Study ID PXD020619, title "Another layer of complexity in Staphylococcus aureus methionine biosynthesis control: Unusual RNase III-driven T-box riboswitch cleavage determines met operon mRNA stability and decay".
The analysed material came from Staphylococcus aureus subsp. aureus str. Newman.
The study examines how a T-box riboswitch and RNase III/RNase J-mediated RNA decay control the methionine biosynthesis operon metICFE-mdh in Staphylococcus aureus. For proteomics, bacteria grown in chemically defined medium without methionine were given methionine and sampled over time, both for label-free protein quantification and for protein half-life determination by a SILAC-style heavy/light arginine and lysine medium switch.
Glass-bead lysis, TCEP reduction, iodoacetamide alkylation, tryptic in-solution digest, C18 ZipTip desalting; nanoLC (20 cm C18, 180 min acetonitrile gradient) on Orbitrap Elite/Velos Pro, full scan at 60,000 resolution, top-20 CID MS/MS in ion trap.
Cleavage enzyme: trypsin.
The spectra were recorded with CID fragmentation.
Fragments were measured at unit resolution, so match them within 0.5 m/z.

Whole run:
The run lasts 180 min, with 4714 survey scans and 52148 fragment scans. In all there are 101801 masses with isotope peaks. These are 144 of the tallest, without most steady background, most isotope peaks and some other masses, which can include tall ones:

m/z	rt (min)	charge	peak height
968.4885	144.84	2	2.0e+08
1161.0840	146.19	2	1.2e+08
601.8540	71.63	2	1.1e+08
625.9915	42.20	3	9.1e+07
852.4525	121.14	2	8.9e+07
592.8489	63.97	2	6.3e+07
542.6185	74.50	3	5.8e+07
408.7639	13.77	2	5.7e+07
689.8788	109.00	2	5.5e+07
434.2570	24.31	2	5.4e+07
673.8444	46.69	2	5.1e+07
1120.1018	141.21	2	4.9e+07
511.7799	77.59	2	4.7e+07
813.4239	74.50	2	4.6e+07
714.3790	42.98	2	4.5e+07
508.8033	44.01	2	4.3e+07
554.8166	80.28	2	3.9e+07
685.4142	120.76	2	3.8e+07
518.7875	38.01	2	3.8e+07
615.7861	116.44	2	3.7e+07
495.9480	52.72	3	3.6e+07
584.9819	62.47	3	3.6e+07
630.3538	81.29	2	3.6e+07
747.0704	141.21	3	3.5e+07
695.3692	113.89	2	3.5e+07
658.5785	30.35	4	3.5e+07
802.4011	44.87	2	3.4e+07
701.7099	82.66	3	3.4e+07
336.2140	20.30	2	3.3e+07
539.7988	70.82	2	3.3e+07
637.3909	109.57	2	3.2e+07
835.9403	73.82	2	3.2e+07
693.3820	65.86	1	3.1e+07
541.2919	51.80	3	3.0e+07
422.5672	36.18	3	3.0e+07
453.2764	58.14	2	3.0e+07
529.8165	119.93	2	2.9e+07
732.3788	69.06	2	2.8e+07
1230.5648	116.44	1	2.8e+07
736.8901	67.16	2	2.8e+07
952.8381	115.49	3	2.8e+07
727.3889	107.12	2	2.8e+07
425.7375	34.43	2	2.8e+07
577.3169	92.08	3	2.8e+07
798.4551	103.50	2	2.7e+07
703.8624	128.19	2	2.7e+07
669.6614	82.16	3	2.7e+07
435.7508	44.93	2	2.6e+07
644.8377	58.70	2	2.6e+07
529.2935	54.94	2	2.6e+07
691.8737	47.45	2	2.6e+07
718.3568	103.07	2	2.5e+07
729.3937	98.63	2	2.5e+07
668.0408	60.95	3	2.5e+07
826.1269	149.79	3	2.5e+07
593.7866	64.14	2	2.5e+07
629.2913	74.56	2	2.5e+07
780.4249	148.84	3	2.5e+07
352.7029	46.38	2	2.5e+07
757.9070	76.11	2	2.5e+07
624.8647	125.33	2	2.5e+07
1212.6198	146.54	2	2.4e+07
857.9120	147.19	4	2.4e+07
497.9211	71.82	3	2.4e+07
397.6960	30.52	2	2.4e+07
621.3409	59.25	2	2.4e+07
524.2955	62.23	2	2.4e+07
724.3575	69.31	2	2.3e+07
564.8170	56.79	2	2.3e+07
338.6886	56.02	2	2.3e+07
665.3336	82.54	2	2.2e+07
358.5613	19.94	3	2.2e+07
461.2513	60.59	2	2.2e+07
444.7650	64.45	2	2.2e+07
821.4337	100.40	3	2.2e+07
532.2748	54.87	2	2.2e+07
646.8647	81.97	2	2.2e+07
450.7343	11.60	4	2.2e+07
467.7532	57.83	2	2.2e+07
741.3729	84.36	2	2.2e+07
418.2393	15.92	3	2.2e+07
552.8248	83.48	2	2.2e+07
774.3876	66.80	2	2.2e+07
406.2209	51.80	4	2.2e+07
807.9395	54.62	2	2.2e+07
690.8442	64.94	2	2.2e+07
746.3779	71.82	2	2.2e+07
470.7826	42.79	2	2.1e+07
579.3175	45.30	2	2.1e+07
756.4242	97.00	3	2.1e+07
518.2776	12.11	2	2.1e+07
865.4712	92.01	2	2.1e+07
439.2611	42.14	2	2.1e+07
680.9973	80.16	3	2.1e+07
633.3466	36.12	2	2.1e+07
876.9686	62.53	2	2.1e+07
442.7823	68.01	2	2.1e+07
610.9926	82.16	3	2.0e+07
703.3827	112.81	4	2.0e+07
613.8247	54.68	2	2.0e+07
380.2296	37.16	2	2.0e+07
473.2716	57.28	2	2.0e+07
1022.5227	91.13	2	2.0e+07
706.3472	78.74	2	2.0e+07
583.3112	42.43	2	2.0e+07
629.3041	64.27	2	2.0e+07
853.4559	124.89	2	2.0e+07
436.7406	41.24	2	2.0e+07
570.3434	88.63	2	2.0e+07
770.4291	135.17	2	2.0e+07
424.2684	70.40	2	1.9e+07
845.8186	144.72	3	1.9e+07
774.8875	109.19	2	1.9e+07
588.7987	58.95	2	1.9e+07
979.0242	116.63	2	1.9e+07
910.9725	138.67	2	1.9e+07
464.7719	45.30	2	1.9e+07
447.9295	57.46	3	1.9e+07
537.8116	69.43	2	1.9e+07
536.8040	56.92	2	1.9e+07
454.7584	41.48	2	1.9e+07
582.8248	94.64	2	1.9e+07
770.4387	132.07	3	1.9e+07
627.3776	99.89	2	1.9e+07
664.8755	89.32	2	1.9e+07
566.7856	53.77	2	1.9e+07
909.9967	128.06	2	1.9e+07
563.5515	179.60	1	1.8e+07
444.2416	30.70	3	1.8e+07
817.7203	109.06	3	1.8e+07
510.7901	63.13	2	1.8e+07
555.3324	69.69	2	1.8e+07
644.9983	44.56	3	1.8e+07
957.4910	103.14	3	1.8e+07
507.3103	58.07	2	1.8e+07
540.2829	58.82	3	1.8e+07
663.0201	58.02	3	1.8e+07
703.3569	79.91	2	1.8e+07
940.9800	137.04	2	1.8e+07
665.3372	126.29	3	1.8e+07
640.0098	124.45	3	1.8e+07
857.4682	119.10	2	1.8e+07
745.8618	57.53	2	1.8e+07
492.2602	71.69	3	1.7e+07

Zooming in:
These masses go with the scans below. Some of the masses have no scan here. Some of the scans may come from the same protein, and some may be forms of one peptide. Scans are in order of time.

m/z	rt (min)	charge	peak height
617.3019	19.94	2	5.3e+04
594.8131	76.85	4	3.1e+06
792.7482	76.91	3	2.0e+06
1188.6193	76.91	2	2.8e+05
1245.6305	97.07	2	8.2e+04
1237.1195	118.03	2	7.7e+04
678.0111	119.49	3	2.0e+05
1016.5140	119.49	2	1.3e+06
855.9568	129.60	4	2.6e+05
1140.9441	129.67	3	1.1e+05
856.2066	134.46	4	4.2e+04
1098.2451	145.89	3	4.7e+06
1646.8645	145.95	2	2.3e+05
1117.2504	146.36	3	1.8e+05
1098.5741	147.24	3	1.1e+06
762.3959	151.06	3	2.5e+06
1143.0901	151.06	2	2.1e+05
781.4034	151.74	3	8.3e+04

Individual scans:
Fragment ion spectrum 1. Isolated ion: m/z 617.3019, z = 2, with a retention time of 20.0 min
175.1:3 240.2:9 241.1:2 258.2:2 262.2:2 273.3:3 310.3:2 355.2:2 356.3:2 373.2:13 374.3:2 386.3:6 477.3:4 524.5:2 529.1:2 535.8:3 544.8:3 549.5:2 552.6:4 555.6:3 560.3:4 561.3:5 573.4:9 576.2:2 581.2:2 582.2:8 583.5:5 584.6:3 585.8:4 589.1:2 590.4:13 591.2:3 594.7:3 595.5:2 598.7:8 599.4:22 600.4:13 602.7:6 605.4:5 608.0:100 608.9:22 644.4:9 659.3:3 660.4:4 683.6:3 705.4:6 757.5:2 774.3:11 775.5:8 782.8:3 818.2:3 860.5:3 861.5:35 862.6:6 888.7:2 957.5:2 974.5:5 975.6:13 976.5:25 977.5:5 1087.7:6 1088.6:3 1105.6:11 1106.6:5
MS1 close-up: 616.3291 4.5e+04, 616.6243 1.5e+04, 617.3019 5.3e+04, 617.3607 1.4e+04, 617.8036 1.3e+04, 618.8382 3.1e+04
Marked peaks: 262.2 y2 | 477.3 y4 | 590.4 y5 | 705.4 y6 | 861.5 y8 | 976.5 y9 | 1105.6 y10 | 258.2 b2 | 373.2 b3 | 644.4 b6 | 757.5 b7 | 573.4 y5-NH3 | 240.2 b2-H2O | 355.2 b3-H2O | 356.3 b3-NH3 | 608.0 prec-H2O 2+ | 374.3 b3 M+1 | 591.2 y5 M+1 | 862.6 y8 M+1 | 977.5 y9 M+1 | 1106.6 y10 M+1
Proposed sequence: KEN(deam)GVDLSQDK
Estimated confidence: 98%
Protein: Chaperone protein DnaK (dnaK, A6QHC3)

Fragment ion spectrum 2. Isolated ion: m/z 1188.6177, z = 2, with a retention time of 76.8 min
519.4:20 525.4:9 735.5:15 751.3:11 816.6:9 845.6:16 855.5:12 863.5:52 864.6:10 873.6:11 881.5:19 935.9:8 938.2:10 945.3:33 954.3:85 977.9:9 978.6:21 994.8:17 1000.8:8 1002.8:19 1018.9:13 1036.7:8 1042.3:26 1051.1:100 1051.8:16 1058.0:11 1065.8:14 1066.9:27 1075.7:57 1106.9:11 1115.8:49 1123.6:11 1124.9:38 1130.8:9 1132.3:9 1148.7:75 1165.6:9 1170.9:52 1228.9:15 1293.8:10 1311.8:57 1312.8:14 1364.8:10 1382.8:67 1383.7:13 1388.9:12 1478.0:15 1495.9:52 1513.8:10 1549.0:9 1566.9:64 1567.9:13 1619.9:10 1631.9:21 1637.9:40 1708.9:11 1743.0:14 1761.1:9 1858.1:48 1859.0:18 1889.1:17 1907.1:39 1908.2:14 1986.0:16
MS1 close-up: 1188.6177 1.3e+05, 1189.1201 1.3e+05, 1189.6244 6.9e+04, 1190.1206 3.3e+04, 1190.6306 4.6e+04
Marked peaks: 519.4 y4 | 735.5 y6 | 863.5 y7 | 978.6 y8 | 1148.7 y10 | 1311.8 y11 | 1382.8 y12 | 1495.9 y13 | 1566.9 y14 | 1637.9 y15 | 1708.9 y16 | 1907.1 y18 | 954.3 y18 2+ | 1018.9 y19 2+ | 1075.7 y20 2+ | 1132.3 y21 2+ | 881.5 b9 | 994.8 b10 | 1065.8 b11 | 1513.8 b15 | 1743.0 b17 | 1858.1 b18 | 1986.0 b19 | 1051.1 b20 2+ | 1115.8 b21 2+ | 1293.8 y11-H2O | 1364.8 y12-H2O | 1549.0 y14-H2O | 1619.9 y15-H2O | 1889.1 y18-H2O | 1312.8 y11 M+1 | 1383.7 y12 M+1 | 1567.9 y14 M+1 | 1859.0 b18 M+1 | 1908.2 y18 M+1
Proposed sequence: IINEPTAAALAYGLDKTDKDEK
Estimated confidence: 99%
Protein: Chaperone protein DnaK (dnaK, A6QHC3)

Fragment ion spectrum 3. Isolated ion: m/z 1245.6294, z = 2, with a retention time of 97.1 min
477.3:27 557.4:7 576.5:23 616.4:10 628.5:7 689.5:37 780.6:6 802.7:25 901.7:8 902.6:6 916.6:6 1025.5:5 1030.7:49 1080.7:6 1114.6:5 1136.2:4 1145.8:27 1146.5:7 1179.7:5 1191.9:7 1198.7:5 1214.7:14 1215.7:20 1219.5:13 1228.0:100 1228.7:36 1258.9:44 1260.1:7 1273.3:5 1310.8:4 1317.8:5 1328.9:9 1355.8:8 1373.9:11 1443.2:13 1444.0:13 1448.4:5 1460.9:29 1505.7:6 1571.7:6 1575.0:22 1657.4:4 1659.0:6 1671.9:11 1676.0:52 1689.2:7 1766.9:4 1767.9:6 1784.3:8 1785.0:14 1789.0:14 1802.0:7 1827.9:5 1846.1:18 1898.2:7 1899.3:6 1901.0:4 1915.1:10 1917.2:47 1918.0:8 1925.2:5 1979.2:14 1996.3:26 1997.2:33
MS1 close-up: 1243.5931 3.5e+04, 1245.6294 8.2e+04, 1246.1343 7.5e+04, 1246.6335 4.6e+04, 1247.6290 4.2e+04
Marked peaks: 477.3 y5 | 576.5 y6 | 689.5 y7 | 802.7 y8 | 901.7 y9 | 1145.8 y11 | 1258.9 y12 | 1373.9 y13 | 1460.9 y14 | 1575.0 y15 | 1676.0 y16 | 1789.0 y17 | 1846.1 y18 | 1917.2 y19 | 1080.7 y21 2+ | 1146.5 y22 2+ | 916.6 b9 | 1802.0 b17 | 1915.1 b18 | 1355.8 y13-H2O | 1659.0 y16-NH3 | 557.4 b5-NH3 | 628.5 b6-NH3 | 1214.7 b12-H2O | 1215.7 b12-NH3 | 1328.9 b13-NH3 | 1571.7 b15-H2O | 1671.9 b16-NH3 | 1785.0 b17-NH3 | 1898.2 b18-NH3 | 1996.3 b19-H2O | 1317.8 a13 | 1030.7 y10 or b10 | 1260.1 y12 M+1 | 1997.2 b19-H2O M+1
Proposed sequence: QAMKDAGLTNSDIDEVILVGGSTR
Estimated confidence: 99%
Protein: Chaperone protein DnaK (dnaK, A6QHC3)

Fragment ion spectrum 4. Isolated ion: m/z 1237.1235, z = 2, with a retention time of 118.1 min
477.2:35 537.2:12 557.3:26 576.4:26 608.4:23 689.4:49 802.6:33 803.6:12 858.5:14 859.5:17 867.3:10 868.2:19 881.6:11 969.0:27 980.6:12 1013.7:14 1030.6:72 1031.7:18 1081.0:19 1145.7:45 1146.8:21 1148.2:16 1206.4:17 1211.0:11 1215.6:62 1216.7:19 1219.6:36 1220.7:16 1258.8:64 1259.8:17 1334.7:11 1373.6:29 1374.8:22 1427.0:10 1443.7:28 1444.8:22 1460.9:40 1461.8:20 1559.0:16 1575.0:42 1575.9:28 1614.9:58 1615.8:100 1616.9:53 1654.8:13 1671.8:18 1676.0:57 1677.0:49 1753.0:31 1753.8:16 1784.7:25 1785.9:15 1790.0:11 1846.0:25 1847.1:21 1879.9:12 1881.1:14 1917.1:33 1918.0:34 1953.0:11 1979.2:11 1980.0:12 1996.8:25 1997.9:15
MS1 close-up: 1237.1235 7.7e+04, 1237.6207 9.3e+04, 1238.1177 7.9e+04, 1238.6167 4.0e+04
Compared with scan 3, the neutral mass is about 17.01 Da lighter. Recurring here: scan 3's y12, y13, y14, y15, y16, y18, y19 and y21 2+. Shifted by that mass: that scan's b17 to 1784.7.
Marked peaks: 477.2 y5 | 576.4 y6 | 689.4 y7 | 802.6 y8 | 1030.6 y10 | 1145.7 y11 | 1258.8 y12 | 1373.6 y13 | 1460.9 y14 | 1575.0 y15 | 1676.0 y16 | 1846.0 y18 | 1917.1 y19 | 1081.0 y21 2+ | 557.3 b5 | 1215.6 b12 | 608.4 b12 2+ | 1443.7 b14 | 1671.8 b16 | 1784.7 b17 | 1996.8 b19 | 881.6 b9-H2O | 1654.8 b16-NH3 | 1879.9 b18-H2O | 1979.2 b19-H2O | 1013.7 b10 or y10-NH3 | 803.6 y8 M+1 | 1031.7 y10 M+1 | 1146.8 y11 M+1 | 1216.7 b12 M+1 | 1259.8 y12 M+1 | 1374.8 y13 M+1 | 1444.8 b14 M+1 | 1461.8 y14 M+1 | 1575.9 y15 M+1 | 1677.0 y16 M+1 | 1785.9 b17 M+1 | 1847.1 y18 M+1 | 1918.0 y19 M+1 | 1980.0 b19-H2O M+1 | 1997.9 b19 M+1
Proposed sequence: (pyro)-QAMKDAGLTNSDIDEVILVGGSTR
Estimated confidence: 90%
Protein: Chaperone protein DnaK (dnaK, A6QHC3)

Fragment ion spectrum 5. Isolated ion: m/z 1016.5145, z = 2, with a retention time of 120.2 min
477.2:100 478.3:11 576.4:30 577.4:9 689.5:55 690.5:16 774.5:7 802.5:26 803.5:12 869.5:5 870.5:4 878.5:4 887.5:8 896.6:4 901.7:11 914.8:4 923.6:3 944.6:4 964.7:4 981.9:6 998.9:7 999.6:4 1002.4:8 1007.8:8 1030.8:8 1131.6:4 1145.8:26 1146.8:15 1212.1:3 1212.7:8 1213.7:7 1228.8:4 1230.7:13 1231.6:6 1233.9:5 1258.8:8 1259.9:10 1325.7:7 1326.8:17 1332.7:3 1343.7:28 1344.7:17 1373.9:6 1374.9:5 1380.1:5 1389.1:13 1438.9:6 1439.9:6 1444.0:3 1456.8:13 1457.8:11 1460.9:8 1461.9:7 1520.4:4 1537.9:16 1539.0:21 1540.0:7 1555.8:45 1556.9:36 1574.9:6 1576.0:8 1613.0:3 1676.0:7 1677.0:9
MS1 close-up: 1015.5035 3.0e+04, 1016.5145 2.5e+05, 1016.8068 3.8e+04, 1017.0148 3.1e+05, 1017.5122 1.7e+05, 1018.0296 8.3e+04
Relative to scan 3, the neutral mass is about 458.23 Da lighter. The peaks in common include scan 3's y8, y9, y11, y12, y13, y14, y15 and y16. Shifted by that mass: scan 3's b17 to 1343.7 (b13 here), b18 to 1456.8 (b14 here).
Marked peaks: 477.2 y5 | 576.4 y6 | 689.5 y7 | 802.5 y8 | 901.7 y9 | 1030.8 y10 | 1145.8 y11 | 1258.8 y12 | 1373.9 y13 | 1460.9 y14 | 1574.9 y15 | 1676.0 y16 | 923.6 y18 2+ | 774.5 b8 | 887.5 b9 | 1002.4 b10 | 1131.6 b11 | 1230.7 b12 | 1343.7 b13 | 1456.8 b14 | 1555.8 b15 | 1613.0 b16 | 869.5 b9-H2O | 1212.7 b12-H2O | 1325.7 b13-H2O | 1438.9 b14-H2O | 1439.9 b14-NH3 | 1537.9 b15-H2O | 1007.8 prec-H2O 2+ | 478.3 y5 M+1 | 577.4 y6 M+1 | 690.5 y7 M+1 | 803.5 y8 M+1 | 1146.8 y11 M+1 | 1231.6 b12 M+1 | 1344.7 b13 M+1 | 1374.9 y13 M+1 | 1457.8 b14 M+1 | 1461.9 y14 M+1 | 1556.9 b15 M+1 | 1677.0 y16 M+1
Proposed sequence: DAGLTNSDIDEVILVGGSTR
Estimated confidence: 99%
Protein: Chaperone protein DnaK (dnaK, A6QHC3)

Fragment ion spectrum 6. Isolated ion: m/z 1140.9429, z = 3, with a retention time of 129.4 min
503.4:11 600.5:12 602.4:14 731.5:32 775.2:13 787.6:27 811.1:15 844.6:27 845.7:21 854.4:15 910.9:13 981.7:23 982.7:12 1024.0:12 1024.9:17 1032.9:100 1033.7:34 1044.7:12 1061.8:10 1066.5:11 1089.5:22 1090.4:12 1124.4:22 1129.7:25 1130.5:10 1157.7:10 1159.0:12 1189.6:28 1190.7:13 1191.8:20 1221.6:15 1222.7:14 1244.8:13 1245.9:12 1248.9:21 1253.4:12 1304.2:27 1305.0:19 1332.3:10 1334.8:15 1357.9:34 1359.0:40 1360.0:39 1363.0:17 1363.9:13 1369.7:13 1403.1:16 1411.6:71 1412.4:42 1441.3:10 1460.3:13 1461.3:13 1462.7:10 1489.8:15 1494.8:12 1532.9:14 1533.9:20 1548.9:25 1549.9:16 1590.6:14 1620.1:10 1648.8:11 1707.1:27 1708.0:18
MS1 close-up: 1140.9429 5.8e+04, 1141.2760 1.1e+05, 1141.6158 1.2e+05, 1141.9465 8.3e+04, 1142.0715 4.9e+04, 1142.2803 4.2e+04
Marked peaks: 503.4 y4 | 602.4 y5 | 731.5 y6 | 844.6 y7 | 981.7 y8 | 1191.8 y10 | 1248.9 y11 | 1363.0 y12 | 1548.9 y14 | 775.2 y14 2+ | 1620.1 y15 | 1707.1 y16 | 910.9 y17 2+ | 1032.9 y19 2+ | 1089.5 y20 2+ | 1189.6 y22 2+ | 1253.4 y23 2+ | 1304.2 y24 2+ | 1411.6 y26 2+ | 1532.9 y29 2+ | 600.5 b6 | 1044.7 b10 | 1157.7 b11 | 1357.9 b13 | 1359.0 y25-H2O 2+ | 787.6 a8 or y22-H2O 3+ | 982.7 y8 M+1 | 1363.9 y12 M+1 | 1549.9 y14 M+1 | 1708.0 y16 M+1
Proposed sequence: KDLSGVSQTQISLPFISAGENGPLHLEVNLTR
Estimated confidence: 99%
Protein: Chaperone protein DnaK (dnaK, A6QHC3)

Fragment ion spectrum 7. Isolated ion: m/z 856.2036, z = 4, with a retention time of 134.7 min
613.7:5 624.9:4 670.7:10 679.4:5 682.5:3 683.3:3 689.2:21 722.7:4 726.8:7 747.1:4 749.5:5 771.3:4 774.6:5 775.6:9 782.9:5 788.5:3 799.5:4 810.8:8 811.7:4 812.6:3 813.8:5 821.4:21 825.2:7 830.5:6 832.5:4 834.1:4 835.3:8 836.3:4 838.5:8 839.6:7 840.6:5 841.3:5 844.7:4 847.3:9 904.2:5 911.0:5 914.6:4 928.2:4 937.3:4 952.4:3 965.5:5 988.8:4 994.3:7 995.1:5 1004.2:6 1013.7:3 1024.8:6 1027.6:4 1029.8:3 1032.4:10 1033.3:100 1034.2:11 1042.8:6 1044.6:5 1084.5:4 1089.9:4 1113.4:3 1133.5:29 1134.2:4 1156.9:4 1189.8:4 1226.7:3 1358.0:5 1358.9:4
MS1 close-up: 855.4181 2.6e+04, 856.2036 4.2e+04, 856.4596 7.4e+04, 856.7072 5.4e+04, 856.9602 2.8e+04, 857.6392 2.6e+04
Compared with scan 6, this peptide measures about 0.98 Da heavier. Recurring here: scan 6's b10, y14 2+, y17 2+, y19 2+ and y22 2+.
Marked peaks: 775.6 y14 2+ | 810.8 y15 2+ | 911.0 y17 2+ | 1033.3 y19 2+ | 689.2 y19 3+ | 1133.5 y21 2+ | 1189.8 y22 2+ | 1044.6 b10
Proposed sequence: KDLSGVSQTQISLPFISAGEN(deam)GPLHLEVNLTR
Estimated confidence: 85%
Protein: Chaperone protein DnaK (dnaK, A6QHC3)

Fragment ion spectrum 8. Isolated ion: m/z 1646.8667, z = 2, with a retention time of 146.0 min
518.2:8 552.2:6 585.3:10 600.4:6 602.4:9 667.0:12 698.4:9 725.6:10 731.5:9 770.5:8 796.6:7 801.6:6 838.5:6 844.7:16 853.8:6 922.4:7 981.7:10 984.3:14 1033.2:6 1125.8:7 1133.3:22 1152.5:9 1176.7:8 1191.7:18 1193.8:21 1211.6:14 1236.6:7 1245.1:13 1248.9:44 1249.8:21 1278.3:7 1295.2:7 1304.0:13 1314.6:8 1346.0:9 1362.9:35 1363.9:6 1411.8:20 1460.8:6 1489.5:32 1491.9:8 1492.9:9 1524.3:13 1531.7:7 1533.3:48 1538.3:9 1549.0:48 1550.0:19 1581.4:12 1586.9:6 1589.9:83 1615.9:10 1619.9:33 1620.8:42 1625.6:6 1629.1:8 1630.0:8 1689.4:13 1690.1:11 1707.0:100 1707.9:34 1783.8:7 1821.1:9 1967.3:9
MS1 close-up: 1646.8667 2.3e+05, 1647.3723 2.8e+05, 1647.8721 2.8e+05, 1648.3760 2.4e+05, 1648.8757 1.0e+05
Relative to scan 6, this peptide measures about 128.09 Da lighter. The peaks in common include that scan's y10, y11, y12, y14, y15, y16, y24 2+ and y29 2+.
Marked peaks: 602.4 y5 | 731.5 y6 | 844.7 y7 | 981.7 y8 | 1191.7 y10 | 1248.9 y11 | 1362.9 y12 | 1491.9 y13 | 1549.0 y14 | 1619.9 y15 | 1707.0 y16 | 1967.3 y18 | 984.3 y18 2+ | 1304.0 y24 2+ | 1460.8 y27 2+ | 1489.5 y28 2+ | 1533.3 y29 2+ | 1586.9 b15 | 801.6 y15-H2O 2+ | 1690.1 y16-NH3 | 770.5 b8-H2O | 1211.6 b12-H2O | 1249.8 y11 M+1 | 1363.9 y12 M+1 | 1492.9 y13 M+1 | 1550.0 y14 M+1 | 1707.9 y16 M+1
Proposed sequence: DLSGVSQTQISLPFISAGENGPLHLEVNLTR
Estimated confidence: 99%
Protein: Chaperone protein DnaK (dnaK, A6QHC3)

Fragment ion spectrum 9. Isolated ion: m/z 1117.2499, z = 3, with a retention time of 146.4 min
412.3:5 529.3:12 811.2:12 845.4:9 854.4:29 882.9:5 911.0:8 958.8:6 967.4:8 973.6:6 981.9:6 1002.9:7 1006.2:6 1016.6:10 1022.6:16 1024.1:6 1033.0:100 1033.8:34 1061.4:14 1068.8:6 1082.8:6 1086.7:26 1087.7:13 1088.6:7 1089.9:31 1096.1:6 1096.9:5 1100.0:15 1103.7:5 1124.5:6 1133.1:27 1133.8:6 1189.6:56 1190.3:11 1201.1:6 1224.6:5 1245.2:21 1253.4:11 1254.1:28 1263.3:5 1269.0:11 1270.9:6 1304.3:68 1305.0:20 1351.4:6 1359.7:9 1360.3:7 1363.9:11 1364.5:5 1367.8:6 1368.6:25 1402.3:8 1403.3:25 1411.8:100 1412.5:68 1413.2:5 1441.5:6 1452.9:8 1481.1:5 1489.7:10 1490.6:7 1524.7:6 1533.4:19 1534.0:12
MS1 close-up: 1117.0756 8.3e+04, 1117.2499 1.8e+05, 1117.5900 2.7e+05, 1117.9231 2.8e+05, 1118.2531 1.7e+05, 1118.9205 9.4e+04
Marked peaks: 854.4 y16 2+ | 1033.0 y19 2+ | 1133.1 y21 2+ | 1189.6 y22 2+ | 1253.4 y23 2+ | 1367.8 y25 2+ | 1489.7 y28 2+ | 1022.6 y29 3+ | 529.3 b5 | 845.4 b8 | 973.6 b9 | 1086.7 b10 | 1254.1 b24 2+ | 1402.3 y26-H2O 2+ | 412.3 b4-H2O | 1087.7 b10 M+1
Proposed sequence: (cam)-DLSGVSQTQISLPFISAGENGPLHLEVNLTR
Estimated confidence: 35%
Protein: Chaperone protein DnaK (dnaK, A6QHC3), if the peptide is right

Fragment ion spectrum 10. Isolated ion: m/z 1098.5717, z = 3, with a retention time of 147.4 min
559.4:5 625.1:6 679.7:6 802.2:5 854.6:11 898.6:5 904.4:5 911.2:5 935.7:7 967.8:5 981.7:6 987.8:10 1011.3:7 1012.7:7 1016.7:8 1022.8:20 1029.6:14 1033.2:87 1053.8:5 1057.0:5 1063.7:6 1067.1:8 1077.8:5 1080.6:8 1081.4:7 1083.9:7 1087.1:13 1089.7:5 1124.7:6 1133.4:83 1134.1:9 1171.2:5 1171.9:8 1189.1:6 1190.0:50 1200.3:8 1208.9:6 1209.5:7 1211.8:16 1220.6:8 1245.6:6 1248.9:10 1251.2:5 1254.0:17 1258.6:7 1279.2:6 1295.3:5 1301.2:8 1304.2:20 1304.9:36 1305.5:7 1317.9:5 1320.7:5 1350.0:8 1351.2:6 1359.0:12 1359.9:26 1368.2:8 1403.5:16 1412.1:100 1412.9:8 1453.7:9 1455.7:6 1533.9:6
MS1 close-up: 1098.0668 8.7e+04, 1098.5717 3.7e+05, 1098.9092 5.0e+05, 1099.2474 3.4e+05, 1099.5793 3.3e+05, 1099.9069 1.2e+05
Against scan 8, the neutral mass is about 0.97 Da heavier. Recurring here: that scan's y8, y11 and y24 2+.
Marked peaks: 981.7 y8 | 1248.9 y11 | 854.6 y16 2+ | 911.2 y17 2+ | 1033.2 y19 2+ | 1089.7 y20 2+ | 1133.4 y21 2+ | 1190.0 y22 2+ | 1254.0 y23 2+ | 1304.2 y24 2+ | 1368.2 y25 2+ | 1412.1 y26 2+ | 1022.8 y29 3+ | 559.4 b6 | 1029.6 b10 | 1453.7 b28 2+ | 1016.7 y29-H2O 3+ | 1211.8 b12-H2O | 1455.7 b14-H2O
Proposed sequence: DLSGVSQTQISLPFISAGEN(deam)GPLHLEVNLTR
Estimated confidence: 75%
Protein: Chaperone protein DnaK (dnaK, A6QHC3), if the peptide is right

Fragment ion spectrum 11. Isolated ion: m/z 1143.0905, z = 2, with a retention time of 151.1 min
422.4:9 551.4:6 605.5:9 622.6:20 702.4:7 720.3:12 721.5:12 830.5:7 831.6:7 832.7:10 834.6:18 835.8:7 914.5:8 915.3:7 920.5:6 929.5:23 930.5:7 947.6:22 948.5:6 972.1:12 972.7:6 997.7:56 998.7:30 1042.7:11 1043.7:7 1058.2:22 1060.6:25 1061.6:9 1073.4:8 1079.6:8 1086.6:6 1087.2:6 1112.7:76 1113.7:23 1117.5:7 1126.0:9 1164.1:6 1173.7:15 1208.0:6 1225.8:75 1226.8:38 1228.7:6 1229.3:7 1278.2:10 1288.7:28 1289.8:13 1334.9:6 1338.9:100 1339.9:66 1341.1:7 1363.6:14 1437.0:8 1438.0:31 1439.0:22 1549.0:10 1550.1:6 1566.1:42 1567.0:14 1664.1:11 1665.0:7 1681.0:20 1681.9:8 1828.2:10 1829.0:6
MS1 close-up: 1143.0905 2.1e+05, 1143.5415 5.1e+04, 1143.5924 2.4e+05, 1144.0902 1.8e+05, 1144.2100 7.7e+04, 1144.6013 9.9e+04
Marked peaks: 422.4 y3 | 551.4 y4 | 622.6 y5 | 721.5 y6 | 834.6 y7 | 997.7 y8 | 1112.7 y9 | 1225.8 y10 | 1338.9 y11 | 1438.0 y12 | 1566.1 y13 | 1681.0 y14 | 1828.2 y15 | 914.5 y15 2+ | 972.1 y16 2+ | 1058.2 y18 2+ | 1086.6 y19 2+ | 720.3 b7 | 947.6 b9 | 1060.6 b10 | 1173.7 b11 | 1288.7 b12 | 1549.0 y13-NH3 | 702.4 b7-H2O | 830.5 b8-H2O | 831.6 b8-NH3 | 929.5 b9-H2O | 1042.7 b10-H2O | 605.5 b6 or y5-NH3 | 1664.1 b15 or y14-NH3 | 835.8 y7 M+1 | 948.5 b9 M+1 | 998.7 y8 M+1 | 1061.6 b10 M+1 | 1113.7 y9 M+1 | 1226.8 y10 M+1 | 1289.8 b12 M+1 | 1339.9 y11 M+1 | 1439.0 y12 M+1 | 1550.1 y13-NH3 M+1 | 1567.0 y13 M+1 | 1681.9 y14 M+1
Proposed sequence: LGGDDFDQVIIDYLVAEFKK
Estimated confidence: 99%
Protein: Chaperone protein DnaK (dnaK, A6QHC3)

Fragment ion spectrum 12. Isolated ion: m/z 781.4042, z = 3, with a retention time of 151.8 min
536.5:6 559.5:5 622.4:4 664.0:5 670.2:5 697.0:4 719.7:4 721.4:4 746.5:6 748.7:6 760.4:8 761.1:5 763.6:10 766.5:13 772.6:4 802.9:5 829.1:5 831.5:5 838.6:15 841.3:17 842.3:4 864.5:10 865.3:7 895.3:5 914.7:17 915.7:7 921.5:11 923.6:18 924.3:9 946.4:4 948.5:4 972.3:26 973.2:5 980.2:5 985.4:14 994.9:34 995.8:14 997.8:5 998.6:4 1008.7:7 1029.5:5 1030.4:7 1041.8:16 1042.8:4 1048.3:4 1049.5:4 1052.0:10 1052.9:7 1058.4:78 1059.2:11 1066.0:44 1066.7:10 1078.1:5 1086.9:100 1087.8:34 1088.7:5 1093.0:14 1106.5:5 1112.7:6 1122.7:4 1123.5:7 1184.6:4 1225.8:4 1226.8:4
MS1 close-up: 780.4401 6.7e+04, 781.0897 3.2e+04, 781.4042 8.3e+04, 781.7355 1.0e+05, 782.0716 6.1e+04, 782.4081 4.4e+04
Relative to scan 11, the neutral mass is about 57.02 Da heavier. Recurring here: that scan's y5, y6, y9, y10, y15 2+, y16 2+, y18 2+ and y19 2+.
Marked peaks: 622.4 y5 | 721.4 y6 | 1112.7 y9 | 1225.8 y10 | 841.3 y14 2+ | 914.7 y15 2+ | 972.3 y16 2+ | 1058.4 y18 2+ | 1086.9 y19 2+
Proposed sequence: (cam)-LGGDDFDQVIIDYLVAEFKK
Estimated confidence: 70%
Protein: Chaperone protein DnaK (dnaK, A6QHC3), if the peptide is right

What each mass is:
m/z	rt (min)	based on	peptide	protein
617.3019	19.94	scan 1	KEN(deam)GVDLSQDK	dnaK
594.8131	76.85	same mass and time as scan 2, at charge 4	IINEPTAAALAYGLDKTDKDEK	dnaK
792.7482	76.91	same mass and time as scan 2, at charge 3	IINEPTAAALAYGLDKTDKDEK	dnaK
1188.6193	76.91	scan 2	IINEPTAAALAYGLDKTDKDEK	dnaK
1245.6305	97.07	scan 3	QAMKDAGLTNSDIDEVILVGGSTR	dnaK
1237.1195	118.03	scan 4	(pyro)-QAMKDAGLTNSDIDEVILVGGSTR	dnaK
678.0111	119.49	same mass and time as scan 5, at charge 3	DAGLTNSDIDEVILVGGSTR	dnaK
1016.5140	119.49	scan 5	DAGLTNSDIDEVILVGGSTR	dnaK
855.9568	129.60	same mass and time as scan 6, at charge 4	KDLSGVSQTQISLPFISAGENGPLHLEVNLTR	dnaK
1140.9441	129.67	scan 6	KDLSGVSQTQISLPFISAGENGPLHLEVNLTR	dnaK
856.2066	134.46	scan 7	KDLSGVSQTQISLPFISAGEN(deam)GPLHLEVNLTR	dnaK
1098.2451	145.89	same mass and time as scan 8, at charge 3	DLSGVSQTQISLPFISAGENGPLHLEVNLTR	dnaK
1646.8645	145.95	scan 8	DLSGVSQTQISLPFISAGENGPLHLEVNLTR	dnaK
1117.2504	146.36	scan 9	(cam)-DLSGVSQTQISLPFISAGENGPLHLEVNLTR (only a guess)	dnaK, if the peptide is right
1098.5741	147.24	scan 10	DLSGVSQTQISLPFISAGEN(deam)GPLHLEVNLTR (uncertain)	dnaK, if the peptide is right
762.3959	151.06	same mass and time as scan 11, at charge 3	LGGDDFDQVIIDYLVAEFKK	dnaK
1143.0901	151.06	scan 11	LGGDDFDQVIIDYLVAEFKK	dnaK
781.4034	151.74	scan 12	(cam)-LGGDDFDQVIIDYLVAEFKK (uncertain)	dnaK, if the peptide is right

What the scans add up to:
- Scans 1, 2, 3, 4, 5, 6, 7, 8 and 11: 7 peptides of Chaperone protein DnaK (dnaK, A6QHC3). These scans cover residues 142-163, 197-226, 241-272 and 292-315 of its 610 residues. Scans 9, 10 and 12 may belong here too.